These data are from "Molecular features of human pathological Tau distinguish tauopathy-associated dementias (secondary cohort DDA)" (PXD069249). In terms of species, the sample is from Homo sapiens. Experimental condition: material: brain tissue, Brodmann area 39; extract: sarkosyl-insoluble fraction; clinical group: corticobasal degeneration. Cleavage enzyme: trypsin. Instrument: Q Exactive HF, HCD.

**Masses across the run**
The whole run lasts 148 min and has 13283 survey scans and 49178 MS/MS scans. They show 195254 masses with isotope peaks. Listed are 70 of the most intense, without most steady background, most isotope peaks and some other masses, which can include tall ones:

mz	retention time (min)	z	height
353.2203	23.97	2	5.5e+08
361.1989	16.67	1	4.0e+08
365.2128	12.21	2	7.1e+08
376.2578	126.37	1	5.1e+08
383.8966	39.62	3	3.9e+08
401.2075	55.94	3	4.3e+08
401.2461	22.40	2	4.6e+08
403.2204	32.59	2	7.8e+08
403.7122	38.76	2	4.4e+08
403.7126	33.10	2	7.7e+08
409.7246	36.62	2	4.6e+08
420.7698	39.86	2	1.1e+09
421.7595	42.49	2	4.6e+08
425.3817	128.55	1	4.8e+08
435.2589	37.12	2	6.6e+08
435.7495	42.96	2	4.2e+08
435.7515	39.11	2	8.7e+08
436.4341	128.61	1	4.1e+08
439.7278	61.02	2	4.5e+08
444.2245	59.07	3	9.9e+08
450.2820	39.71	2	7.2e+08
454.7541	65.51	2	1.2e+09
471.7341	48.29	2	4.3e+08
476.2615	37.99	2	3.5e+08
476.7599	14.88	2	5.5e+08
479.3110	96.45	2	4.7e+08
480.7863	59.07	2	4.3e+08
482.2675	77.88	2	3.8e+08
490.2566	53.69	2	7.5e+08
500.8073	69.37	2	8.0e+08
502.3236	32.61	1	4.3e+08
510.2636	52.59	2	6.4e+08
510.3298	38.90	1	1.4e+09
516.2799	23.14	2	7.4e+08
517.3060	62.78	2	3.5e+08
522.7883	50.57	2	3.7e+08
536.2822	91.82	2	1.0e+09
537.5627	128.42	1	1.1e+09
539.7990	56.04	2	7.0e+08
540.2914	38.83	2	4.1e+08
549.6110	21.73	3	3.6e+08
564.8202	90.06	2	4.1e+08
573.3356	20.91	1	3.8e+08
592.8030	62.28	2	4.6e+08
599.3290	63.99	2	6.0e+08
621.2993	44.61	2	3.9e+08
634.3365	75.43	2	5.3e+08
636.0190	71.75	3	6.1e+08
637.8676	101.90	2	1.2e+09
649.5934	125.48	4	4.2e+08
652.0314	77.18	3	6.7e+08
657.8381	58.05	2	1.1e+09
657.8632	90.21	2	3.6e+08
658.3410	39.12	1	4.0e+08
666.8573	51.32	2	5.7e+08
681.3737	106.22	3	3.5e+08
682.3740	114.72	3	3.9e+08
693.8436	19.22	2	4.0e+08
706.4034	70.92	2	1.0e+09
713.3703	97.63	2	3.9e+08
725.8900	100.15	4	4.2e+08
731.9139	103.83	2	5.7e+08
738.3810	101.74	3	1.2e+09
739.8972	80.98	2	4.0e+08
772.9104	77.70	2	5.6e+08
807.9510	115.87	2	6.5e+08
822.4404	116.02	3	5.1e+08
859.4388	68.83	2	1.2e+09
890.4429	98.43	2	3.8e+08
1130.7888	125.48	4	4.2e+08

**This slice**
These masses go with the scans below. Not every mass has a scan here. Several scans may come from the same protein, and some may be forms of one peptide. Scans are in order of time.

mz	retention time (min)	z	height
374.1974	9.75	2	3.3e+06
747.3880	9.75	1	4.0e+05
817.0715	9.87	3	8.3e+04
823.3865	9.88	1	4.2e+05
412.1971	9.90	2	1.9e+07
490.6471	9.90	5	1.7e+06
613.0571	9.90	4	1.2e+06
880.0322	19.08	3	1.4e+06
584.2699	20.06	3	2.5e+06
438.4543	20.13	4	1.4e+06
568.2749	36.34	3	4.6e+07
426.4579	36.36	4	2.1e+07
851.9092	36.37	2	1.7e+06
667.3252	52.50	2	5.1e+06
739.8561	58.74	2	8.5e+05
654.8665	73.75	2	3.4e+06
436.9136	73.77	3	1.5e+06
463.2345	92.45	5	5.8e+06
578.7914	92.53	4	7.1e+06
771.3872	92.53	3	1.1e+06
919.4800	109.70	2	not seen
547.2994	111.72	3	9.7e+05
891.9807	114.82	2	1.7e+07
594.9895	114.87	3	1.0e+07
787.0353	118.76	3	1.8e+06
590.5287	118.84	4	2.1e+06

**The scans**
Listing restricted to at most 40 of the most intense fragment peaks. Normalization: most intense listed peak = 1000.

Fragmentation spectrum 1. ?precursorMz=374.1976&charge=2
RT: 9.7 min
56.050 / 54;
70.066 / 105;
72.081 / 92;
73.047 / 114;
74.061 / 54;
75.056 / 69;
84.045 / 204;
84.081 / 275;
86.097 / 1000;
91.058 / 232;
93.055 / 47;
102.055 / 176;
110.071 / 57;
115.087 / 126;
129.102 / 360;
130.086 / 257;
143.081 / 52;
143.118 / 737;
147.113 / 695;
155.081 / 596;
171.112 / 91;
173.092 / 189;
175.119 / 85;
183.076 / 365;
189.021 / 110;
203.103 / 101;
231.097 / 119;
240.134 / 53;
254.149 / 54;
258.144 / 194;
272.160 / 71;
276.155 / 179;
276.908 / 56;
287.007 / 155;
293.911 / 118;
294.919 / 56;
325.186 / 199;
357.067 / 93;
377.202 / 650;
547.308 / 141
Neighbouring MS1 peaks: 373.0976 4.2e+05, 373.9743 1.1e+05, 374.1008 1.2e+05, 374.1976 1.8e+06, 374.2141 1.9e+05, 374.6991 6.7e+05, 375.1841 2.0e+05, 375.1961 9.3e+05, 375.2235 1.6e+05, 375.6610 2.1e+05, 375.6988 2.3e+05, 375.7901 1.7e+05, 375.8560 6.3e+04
Peaks accounted for: 86.097 imm(L/I); 143.118 int. GI-CO; 147.113 y1; 377.202 y3; 183.076 b2-H2O; 129.102 y1-H2O; 84.081 imm(K-NH3); 130.086 y1-NH3; 84.045 imm(E-H2O); 258.144 y2-H2O; 173.092 a2; 276.155 y2; 102.055 a1; 547.308 y5; 231.097 int. TE; 203.103 int. TE-CO; 171.112 int. GI; 272.160 int. GIT; 254.149 int. GIT-H2O; 74.061 imm(T)
Putative peptide: EAGITEK
Estimated confidence: near certain, 98%
Other contenders: nothing close
Source protein: Triosephosphate isomerase (TPI1, P60174)

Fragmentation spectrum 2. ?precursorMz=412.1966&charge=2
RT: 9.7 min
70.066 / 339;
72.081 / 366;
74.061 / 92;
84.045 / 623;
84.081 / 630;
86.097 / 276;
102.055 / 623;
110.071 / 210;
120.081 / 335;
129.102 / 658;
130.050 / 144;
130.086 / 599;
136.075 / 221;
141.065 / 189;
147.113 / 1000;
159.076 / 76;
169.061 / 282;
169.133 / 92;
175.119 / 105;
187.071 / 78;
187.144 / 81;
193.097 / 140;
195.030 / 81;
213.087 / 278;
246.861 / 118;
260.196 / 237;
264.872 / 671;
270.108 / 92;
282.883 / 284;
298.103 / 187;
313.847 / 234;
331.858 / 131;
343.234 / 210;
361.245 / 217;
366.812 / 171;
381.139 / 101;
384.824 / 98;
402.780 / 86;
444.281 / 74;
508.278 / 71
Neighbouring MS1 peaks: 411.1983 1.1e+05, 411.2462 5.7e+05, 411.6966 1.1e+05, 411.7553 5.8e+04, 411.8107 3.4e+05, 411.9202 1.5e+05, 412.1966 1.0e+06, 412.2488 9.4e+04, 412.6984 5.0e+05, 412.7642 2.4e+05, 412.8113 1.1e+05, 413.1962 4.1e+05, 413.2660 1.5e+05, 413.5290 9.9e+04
Peaks accounted for: 147.113 y1; 129.102 y1-H2O; 84.081 imm(K-NH3); 102.055 a1; 84.045 imm(E-H2O); 130.086 y1-NH3; 169.061 b2-H2O; 86.097 imm(L/I); 260.196 y2; 361.245 y3; 343.234 y3-H2O; 298.103 b3-H2O; 74.061 imm(T); 187.071 b2; 159.076 a2; 444.281 y4-CH4SO; 508.278 y4
Putative peptide: EGEM(ox)TLK
Estimated confidence: near certain, 99%
Other contenders: nothing close
Source protein: Proteasome subunit alpha type-4 (PSMA4, P25789)

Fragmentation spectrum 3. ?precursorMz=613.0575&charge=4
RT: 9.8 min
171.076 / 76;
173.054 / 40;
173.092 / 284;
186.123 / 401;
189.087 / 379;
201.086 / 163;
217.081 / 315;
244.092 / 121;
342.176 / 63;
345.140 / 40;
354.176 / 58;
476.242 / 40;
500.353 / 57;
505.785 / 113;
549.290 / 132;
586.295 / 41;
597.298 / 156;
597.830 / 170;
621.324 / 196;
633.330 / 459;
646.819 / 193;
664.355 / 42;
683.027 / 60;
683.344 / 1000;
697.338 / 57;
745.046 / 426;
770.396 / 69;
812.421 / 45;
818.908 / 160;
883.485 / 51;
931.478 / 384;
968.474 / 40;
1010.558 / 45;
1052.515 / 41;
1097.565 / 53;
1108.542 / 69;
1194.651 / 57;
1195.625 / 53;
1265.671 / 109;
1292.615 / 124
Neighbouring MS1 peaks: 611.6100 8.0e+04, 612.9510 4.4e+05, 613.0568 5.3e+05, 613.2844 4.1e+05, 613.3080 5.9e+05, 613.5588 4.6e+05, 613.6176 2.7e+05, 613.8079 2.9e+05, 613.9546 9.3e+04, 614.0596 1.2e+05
Peaks accounted for: 683.344 y6; 633.330 y12++; 745.046 y22+++; 186.123 int. GK; 931.478 y18++; 189.087 a2; 217.081 b2; 621.324 y18+++; 597.298 int. PQGEGK; 549.290 y10++; 244.092 int. GEG; 1265.671 y12; 1108.542 y22-NH3++; 342.176 y6++; 683.027 y20+++; 1097.565 y10; 586.295 y5
Putative peptide: SEGEGKPQGEGKPASQAKPEGQPR
Estimated confidence: very likely, 90%
Other contenders: nothing close
Source protein: Transcription elongation factor A protein-like 6 (TCEAL6, Q6IPX3)

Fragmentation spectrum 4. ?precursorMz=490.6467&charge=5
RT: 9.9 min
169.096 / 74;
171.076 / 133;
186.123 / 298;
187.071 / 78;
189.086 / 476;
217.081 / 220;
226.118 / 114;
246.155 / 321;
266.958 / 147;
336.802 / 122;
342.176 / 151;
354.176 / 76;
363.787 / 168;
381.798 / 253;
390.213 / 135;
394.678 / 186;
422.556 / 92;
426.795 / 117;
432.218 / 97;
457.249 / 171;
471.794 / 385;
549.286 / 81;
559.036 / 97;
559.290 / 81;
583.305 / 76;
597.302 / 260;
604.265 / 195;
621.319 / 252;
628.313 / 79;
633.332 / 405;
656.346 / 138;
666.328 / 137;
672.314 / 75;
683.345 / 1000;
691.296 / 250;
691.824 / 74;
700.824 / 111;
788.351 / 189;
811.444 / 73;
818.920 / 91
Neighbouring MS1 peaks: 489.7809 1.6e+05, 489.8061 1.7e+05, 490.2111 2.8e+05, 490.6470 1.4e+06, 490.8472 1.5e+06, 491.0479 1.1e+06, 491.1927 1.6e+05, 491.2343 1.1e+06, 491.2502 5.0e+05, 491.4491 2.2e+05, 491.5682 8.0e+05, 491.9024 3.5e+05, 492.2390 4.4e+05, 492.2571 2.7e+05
Same neutral mass as scan 3, at another charge and at about the same time. Shared peaks include that scan's b2, y6, y6++, y10++, y12++ and y18+++.
Peaks accounted for: 683.345 y6; 189.086 a2; 633.332 y12++; 186.123 int. GK; 621.319 y18+++; 217.081 b2; 457.249 y4; 342.176 y6++; 226.118 int. PQ; 422.556 y12+++; 818.920 y16++; 549.286 y10++; 187.071 int. EG; 169.096 int. PA; 811.444 y7
Putative peptide: SEGEGKPQGEGKPASQAKPEGQPR
Estimated confidence: very likely, 90%
Other contenders: nothing close
Source protein: Transcription elongation factor A protein-like 6 (TCEAL6, Q6IPX3)
Another precursor seems to contribute: AGSRPQSPSGDADAR, charge 3, m/z 491.23; its peaks: 246.155 y2; 432.218 y4; 604.265 y6; 691.296 y7; 788.351 y8

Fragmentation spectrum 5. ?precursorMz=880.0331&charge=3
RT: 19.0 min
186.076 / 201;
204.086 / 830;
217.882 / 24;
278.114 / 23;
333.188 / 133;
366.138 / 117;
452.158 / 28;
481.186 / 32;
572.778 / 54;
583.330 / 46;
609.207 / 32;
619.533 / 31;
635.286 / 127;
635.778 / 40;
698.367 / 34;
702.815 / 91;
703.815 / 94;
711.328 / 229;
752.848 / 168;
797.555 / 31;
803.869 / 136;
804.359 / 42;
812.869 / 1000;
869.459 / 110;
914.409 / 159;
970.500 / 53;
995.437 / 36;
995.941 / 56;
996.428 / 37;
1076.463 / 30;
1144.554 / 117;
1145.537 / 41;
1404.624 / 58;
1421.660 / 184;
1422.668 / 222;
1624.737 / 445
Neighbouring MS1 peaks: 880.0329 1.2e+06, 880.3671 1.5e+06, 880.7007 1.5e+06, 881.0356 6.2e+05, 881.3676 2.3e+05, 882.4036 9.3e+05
Peaks accounted for: 812.869 Y1++; 204.086 HexNAc oxonium; 1624.737 Y1; 711.328 Y0++; 1422.668 Y0 isotope; 186.076 HexNAc-H2O oxonium; 1421.660 Y0; 914.409 Y2++; 333.188 y3; 366.138 HexHexNAc oxonium; 1144.554 y10; 869.459 y8; 995.941 Y3++ isotope; 572.778 y10++; 970.500 y9; 583.330 y5; 995.437 Y3++; 1076.463 Y4++; 452.158 b3; 278.114 b2
Putative peptide: YN(HexNAc2Hex5)C(pam)TATNHIGTR
Estimated confidence: very likely, 90%
Other contenders: nothing close
Source protein: Neural cell adhesion molecule 2 (NCAM2, O15394)

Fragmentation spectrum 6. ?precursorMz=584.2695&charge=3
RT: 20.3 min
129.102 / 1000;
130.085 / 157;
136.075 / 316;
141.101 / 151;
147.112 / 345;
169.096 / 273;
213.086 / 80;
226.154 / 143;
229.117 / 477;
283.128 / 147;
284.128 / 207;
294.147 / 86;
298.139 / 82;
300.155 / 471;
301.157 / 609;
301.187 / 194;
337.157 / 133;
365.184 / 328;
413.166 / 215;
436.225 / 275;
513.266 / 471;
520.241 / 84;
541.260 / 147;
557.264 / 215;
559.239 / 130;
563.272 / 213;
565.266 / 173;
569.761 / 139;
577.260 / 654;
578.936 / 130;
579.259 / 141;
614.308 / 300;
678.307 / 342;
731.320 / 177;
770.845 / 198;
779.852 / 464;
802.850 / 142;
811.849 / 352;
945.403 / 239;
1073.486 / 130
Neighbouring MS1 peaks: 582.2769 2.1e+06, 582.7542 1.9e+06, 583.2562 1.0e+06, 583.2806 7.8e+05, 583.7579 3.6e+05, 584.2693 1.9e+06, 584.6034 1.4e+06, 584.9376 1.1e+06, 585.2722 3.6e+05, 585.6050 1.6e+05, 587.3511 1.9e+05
Peaks accounted for: 129.102 y1-H2O; 577.260 y5; 513.266 a5; 779.852 y14-CH4SO++; 811.849 y14++; 147.112 y1; 678.307 y6; 365.184 y3; 614.308 y6-CH4SO; 413.166 int. PAED; 301.187 y3-CH4SO; 130.085 y1-NH3; 541.260 b5; 226.154 b2; 802.850 b14++; 579.259 b10-NH3++; 1073.486 b9; 294.147 y2; 298.139 int. PAE
Putative peptide: KPAEDEW(diox)GKTPDAM(ox)K
Estimated confidence: very likely, 85%
Other contenders: nothing close
Source protein: Ferritin light chain (FTL, P02792)

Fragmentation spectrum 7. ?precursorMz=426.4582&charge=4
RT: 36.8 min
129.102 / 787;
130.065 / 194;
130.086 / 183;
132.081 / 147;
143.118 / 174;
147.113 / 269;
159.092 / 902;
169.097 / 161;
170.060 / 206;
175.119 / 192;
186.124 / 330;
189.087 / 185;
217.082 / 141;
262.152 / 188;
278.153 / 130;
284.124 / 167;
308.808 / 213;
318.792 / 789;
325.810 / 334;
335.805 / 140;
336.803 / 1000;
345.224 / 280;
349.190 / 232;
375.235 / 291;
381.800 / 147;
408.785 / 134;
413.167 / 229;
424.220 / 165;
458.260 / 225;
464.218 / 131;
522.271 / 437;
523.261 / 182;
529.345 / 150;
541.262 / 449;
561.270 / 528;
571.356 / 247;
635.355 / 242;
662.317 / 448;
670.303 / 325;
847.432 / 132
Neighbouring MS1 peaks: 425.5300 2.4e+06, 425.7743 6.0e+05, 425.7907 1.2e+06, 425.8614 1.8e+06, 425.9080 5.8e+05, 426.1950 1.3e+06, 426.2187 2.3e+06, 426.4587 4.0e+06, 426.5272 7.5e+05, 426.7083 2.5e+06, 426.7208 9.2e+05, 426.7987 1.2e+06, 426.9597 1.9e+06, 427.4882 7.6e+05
Peaks accounted for: 159.092 imm(W); 129.102 y1-H2O; 561.270 y5; 541.262 b5; 662.317 y6; 670.303 b6; 147.113 y1; 349.190 y3; 413.167 int. PAED; 130.086 y1-NH3; 284.124 int. PDA; 424.220 y8++; 847.432 y8; 464.218 y4; 278.153 y2
Putative peptide: KPAEDEWGKTPDAMK
Estimated confidence: near certain, 99%
Other contenders: nothing close
Source protein: Ferritin light chain (FTL, P02792)

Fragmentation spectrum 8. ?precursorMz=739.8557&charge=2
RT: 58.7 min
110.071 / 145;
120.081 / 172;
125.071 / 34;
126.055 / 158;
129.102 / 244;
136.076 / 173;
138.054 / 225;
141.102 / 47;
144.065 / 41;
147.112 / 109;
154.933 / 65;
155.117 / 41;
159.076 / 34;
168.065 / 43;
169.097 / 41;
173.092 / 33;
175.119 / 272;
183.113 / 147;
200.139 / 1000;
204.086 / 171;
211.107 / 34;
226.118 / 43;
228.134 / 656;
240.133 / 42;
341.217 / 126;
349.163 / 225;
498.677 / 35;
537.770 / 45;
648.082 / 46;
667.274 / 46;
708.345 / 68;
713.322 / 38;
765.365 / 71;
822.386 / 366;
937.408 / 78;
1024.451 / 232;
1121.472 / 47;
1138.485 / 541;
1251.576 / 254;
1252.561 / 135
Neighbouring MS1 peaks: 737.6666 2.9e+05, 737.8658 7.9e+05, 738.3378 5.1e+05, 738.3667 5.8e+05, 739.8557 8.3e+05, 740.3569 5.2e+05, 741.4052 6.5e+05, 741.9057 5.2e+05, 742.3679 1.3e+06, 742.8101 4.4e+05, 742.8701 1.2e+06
Peaks accounted for: 200.139 a2; 228.134 b2; 1138.485 y10; 822.386 y7; 175.119 y1; 1251.576 y11; 1024.451 y9; 349.163 y2; 136.076 imm(Y); 341.217 b3; 937.408 y8; 765.365 y6; 708.345 y5; 1121.472 y10-NH3; 211.107 b2-NH3
Putative peptide: NIINSDGGPYVC(pam)R
Estimated confidence: near certain, 99%
Other contenders: nothing close
Source protein: Neural cell adhesion molecule 2 (NCAM2, O15394)

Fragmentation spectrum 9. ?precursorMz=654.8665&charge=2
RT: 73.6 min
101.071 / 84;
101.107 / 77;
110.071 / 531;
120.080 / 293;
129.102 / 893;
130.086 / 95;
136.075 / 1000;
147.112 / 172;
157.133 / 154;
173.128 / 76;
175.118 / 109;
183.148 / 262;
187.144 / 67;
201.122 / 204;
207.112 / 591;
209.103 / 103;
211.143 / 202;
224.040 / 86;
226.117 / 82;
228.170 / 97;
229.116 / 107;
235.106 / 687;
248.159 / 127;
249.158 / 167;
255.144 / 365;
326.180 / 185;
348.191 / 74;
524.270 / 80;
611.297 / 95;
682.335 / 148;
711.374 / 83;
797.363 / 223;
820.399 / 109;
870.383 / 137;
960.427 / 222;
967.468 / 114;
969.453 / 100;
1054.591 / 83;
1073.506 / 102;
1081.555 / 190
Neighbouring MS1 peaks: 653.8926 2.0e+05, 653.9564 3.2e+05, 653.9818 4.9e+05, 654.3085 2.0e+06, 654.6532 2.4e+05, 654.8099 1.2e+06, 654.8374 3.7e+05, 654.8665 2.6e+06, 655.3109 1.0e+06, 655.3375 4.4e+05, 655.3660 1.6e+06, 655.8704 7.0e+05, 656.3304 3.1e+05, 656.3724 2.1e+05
Peaks accounted for: 110.071 imm(H); 255.144 y2; 211.143 b2-NH3; 1081.555 y11; 326.180 y3; 228.170 b2; 711.374 y7; 1054.591 b11; 101.107 a1
Putative peptide: KVADALTNAVAHV
Estimated confidence: very likely, 85%
Other contenders: nothing close
Source protein: Hemoglobin subunit alpha (HBA1, P69905) (or a close relative)

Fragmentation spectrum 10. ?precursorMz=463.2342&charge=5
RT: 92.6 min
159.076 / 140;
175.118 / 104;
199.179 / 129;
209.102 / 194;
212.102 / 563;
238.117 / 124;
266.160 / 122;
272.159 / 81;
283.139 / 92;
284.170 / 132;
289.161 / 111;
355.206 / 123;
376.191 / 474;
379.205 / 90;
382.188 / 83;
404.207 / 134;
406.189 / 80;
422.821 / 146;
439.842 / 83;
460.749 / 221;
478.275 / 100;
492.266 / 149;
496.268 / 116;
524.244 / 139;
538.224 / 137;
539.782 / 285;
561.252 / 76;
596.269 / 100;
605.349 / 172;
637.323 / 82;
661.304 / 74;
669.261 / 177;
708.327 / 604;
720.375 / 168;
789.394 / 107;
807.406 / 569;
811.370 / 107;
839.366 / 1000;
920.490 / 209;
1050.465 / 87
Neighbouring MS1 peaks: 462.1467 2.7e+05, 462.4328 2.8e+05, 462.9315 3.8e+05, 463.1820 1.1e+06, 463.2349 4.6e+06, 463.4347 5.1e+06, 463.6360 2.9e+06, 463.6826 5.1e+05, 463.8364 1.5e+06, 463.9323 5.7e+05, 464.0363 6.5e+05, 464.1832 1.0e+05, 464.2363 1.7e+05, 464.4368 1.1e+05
Peaks accounted for: 839.366 b8; 708.327 b7; 807.406 y7; 212.102 int. PN; 539.782 y10++; 460.749 y8++; 920.490 y8; 209.102 int. AH; 605.349 y5; 720.375 y6; 492.266 y4; 159.076 int. SA; 404.207 y7++; 284.170 y2; 355.206 y3; 266.160 y2-H2O; 496.268 y9++; 811.370 a8; 789.394 y7-H2O; 478.275 b5; 283.139 int. PNA; 379.205 b4; 1050.465 b10; 272.159 int. ALS; 561.252 b11++; 661.304 b13++
Putative peptide: AVAHVDDMPNALSALSDLHAHK
Estimated confidence: near certain, 99%
Other contenders: nothing close
Source protein: Hemoglobin subunit alpha (HBA1, P69905) (or a close relative)

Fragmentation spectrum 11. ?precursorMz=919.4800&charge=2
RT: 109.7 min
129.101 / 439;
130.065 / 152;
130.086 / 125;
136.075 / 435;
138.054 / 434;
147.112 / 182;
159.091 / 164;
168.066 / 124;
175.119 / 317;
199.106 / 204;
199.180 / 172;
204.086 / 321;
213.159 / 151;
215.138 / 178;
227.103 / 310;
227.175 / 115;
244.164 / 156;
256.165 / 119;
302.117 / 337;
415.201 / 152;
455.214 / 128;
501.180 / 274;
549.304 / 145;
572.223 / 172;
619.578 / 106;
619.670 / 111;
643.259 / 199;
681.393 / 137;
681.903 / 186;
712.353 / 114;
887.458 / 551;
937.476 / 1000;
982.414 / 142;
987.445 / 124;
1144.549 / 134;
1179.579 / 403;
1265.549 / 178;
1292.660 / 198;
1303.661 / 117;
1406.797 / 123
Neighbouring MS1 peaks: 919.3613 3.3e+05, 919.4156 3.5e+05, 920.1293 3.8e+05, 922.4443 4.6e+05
Peaks accounted for: 937.476 y7; 129.101 y1-H2O; 136.075 imm(Y); 1179.579 y9; 302.117 b3-H2O; 1292.660 y10; 147.112 y1; 159.091 imm(W); 415.201 b4-H2O; 549.304 y4; 130.086 y1-NH3
Putative peptide: MSTLLINQPQYAW(diox)LK
Estimated confidence: toss-up, 40%
Other contenders: nothing close
Source protein: Alpha-aminoadipic semialdehyde dehydrogenase (ALDH7A1, P49419), if the peptide is right

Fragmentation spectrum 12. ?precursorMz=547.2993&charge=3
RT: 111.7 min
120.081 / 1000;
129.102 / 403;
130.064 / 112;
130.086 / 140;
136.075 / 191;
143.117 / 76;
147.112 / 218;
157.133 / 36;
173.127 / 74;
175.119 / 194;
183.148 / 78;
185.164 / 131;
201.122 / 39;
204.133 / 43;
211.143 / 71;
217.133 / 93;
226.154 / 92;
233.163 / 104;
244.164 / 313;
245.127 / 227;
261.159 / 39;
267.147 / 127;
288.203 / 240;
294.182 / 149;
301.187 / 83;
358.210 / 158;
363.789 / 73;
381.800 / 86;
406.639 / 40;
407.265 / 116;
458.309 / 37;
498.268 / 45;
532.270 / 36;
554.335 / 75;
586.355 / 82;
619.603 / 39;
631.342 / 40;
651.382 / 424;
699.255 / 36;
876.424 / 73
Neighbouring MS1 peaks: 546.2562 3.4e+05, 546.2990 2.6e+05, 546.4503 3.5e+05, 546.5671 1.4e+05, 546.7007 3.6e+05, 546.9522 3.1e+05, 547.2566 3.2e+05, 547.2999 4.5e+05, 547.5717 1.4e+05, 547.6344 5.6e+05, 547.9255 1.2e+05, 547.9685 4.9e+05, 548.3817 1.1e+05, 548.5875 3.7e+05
Peaks accounted for: 120.081 imm(F); 651.382 y5; 129.102 y1-H2O; 245.127 int. PF; 147.112 y1; 358.210 int. LPF; 294.182 y2; 130.086 y1-NH3; 407.265 y3; 233.163 int. FL-CO; 217.133 int. PF-CO; 554.335 y4; 876.424 b8; 211.143 b2-NH3; 204.133 y3++; 261.159 int. FL
Putative peptide: VKDTFNGNLPFLFK
Estimated confidence: very likely, 90%
Other contenders: nothing close
Source protein: Mannose-6-phosphate isomerase (MPI, P34949)

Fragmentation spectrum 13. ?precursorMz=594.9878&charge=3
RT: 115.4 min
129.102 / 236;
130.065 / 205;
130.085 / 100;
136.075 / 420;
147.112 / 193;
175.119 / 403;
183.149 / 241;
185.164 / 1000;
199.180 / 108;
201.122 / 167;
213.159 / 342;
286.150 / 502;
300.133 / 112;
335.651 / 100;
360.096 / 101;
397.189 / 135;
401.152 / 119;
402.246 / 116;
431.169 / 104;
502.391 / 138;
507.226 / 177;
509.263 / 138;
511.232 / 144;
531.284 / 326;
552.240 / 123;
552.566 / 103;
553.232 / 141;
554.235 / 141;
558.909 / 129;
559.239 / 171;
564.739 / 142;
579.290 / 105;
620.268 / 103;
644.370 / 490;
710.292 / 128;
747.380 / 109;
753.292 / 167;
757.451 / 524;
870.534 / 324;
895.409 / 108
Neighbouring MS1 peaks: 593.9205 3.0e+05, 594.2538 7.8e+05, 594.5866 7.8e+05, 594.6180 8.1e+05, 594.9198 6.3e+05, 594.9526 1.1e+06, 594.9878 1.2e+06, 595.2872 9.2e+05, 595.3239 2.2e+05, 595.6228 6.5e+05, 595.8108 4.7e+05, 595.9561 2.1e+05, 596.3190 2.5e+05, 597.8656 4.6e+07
Peaks accounted for: 757.451 y6; 644.370 y5; 175.119 y1; 531.284 y4; 870.534 y7; 710.292 b8-NH3; 402.246 y3; 895.409 b10-H2O; 431.169 b4
Putative peptide: AC(pam)ANPAAGSVILLENLR
Estimated confidence: very likely, 90%
Other contenders: nothing close
Source protein: Phosphoglycerate kinase 1 (PGK1, P00558)

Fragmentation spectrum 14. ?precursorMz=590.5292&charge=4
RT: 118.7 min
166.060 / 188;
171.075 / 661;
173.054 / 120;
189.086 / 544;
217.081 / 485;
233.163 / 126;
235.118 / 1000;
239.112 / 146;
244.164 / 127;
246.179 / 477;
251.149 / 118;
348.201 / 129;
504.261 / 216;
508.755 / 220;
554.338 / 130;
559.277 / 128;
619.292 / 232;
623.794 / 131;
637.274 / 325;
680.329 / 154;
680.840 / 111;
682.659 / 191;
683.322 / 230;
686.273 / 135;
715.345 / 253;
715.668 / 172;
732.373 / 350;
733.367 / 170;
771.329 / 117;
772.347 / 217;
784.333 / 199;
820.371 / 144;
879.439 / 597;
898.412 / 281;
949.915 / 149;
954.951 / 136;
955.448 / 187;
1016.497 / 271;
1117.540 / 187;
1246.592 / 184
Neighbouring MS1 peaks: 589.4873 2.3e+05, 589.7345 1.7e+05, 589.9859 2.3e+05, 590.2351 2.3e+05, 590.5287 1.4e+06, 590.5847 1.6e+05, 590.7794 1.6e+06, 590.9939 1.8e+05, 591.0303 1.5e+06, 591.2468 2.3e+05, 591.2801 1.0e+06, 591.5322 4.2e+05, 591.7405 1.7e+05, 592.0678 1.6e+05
Peaks accounted for: 235.118 int. PH; 879.439 y7; 189.086 a2; 217.081 b2; 246.179 y2; 732.373 y6; 637.274 int. PHLC(pam)D; 898.412 y14++; 1016.497 y8; 715.345 y6-NH3; 619.292 y5; 508.755 y8++; 504.261 y4; 682.659 y16+++; 955.448 y15++ isotope; 1117.540 y9; 1246.592 y10; 680.329 y11++; 239.112 int. TH; 954.951 y15++; 623.794 y10++; 348.201 int. PHL; 559.277 y9++; 251.149 int. HL
Putative peptide: TDPHLC(pam)DFLETHFLDEEVK
Estimated confidence: near certain, 99%
Other contenders: nothing close
Source protein: Ferritin light chain (FTL, P02792)

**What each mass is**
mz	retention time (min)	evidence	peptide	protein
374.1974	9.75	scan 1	EAGITEK	TPI1
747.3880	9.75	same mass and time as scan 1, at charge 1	EAGITEK	TPI1
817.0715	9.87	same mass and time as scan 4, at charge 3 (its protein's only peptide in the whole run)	SEGEGKPQGEGKPASQAKPEGQPR	TCEAL6 (rests on one peptide)
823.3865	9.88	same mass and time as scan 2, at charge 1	EGEM(ox)TLK	PSMA4
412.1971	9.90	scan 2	EGEM(ox)TLK	PSMA4
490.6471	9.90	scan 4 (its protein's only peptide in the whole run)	SEGEGKPQGEGKPASQAKPEGQPR	TCEAL6 (rests on one peptide)
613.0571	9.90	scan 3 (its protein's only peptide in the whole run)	SEGEGKPQGEGKPASQAKPEGQPR	TCEAL6 (rests on one peptide)
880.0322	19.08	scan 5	YN(HexNAc2Hex5)C(pam)TATNHIGTR	NCAM2
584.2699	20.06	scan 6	KPAEDEW(diox)GKTPDAM(ox)K	FTL
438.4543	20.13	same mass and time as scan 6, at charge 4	KPAEDEW(diox)GKTPDAM(ox)K	FTL
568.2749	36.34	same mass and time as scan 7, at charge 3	KPAEDEWGKTPDAMK	FTL
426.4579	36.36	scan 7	KPAEDEWGKTPDAMK	FTL
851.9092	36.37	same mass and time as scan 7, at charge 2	KPAEDEWGKTPDAMK	FTL
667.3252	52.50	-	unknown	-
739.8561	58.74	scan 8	NIINSDGGPYVC(pam)R	NCAM2
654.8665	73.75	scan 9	KVADALTNAVAHV	HBA1 (or a close relative)
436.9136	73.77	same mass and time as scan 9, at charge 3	KVADALTNAVAHV	HBA1 (or a close relative)
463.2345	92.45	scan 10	AVAHVDDMPNALSALSDLHAHK	HBA1 (or a close relative)
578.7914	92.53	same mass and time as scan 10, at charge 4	AVAHVDDMPNALSALSDLHAHK	HBA1 (or a close relative)
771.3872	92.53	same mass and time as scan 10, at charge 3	AVAHVDDMPNALSALSDLHAHK	HBA1 (or a close relative)
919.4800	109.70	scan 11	MSTLLINQPQYAW(diox)LK (only a guess)	ALDH7A1, if the peptide is right
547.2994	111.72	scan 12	VKDTFNGNLPFLFK	MPI
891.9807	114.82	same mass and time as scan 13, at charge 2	AC(pam)ANPAAGSVILLENLR	PGK1
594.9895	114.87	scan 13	AC(pam)ANPAAGSVILLENLR	PGK1
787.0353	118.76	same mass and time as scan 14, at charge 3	TDPHLC(pam)DFLETHFLDEEVK	FTL
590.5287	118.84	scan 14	TDPHLC(pam)DFLETHFLDEEVK	FTL

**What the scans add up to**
- Scans 5 and 8: 2 peptides of Neural cell adhesion molecule 2 (NCAM2, O15394). These scans cover residues 270-282 and 473-484 of its 837 residues.
- Scans 6, 7 and 14: 2 peptides of Ferritin light chain (FTL, P02792). These scans cover residues 84-98 and 122-140 of its 175 residues.
- Scans 9 and 10: 2 peptides of Hemoglobin subunit alpha (HBA1, P69905). These scans cover residues 62-91 of its 142 residues.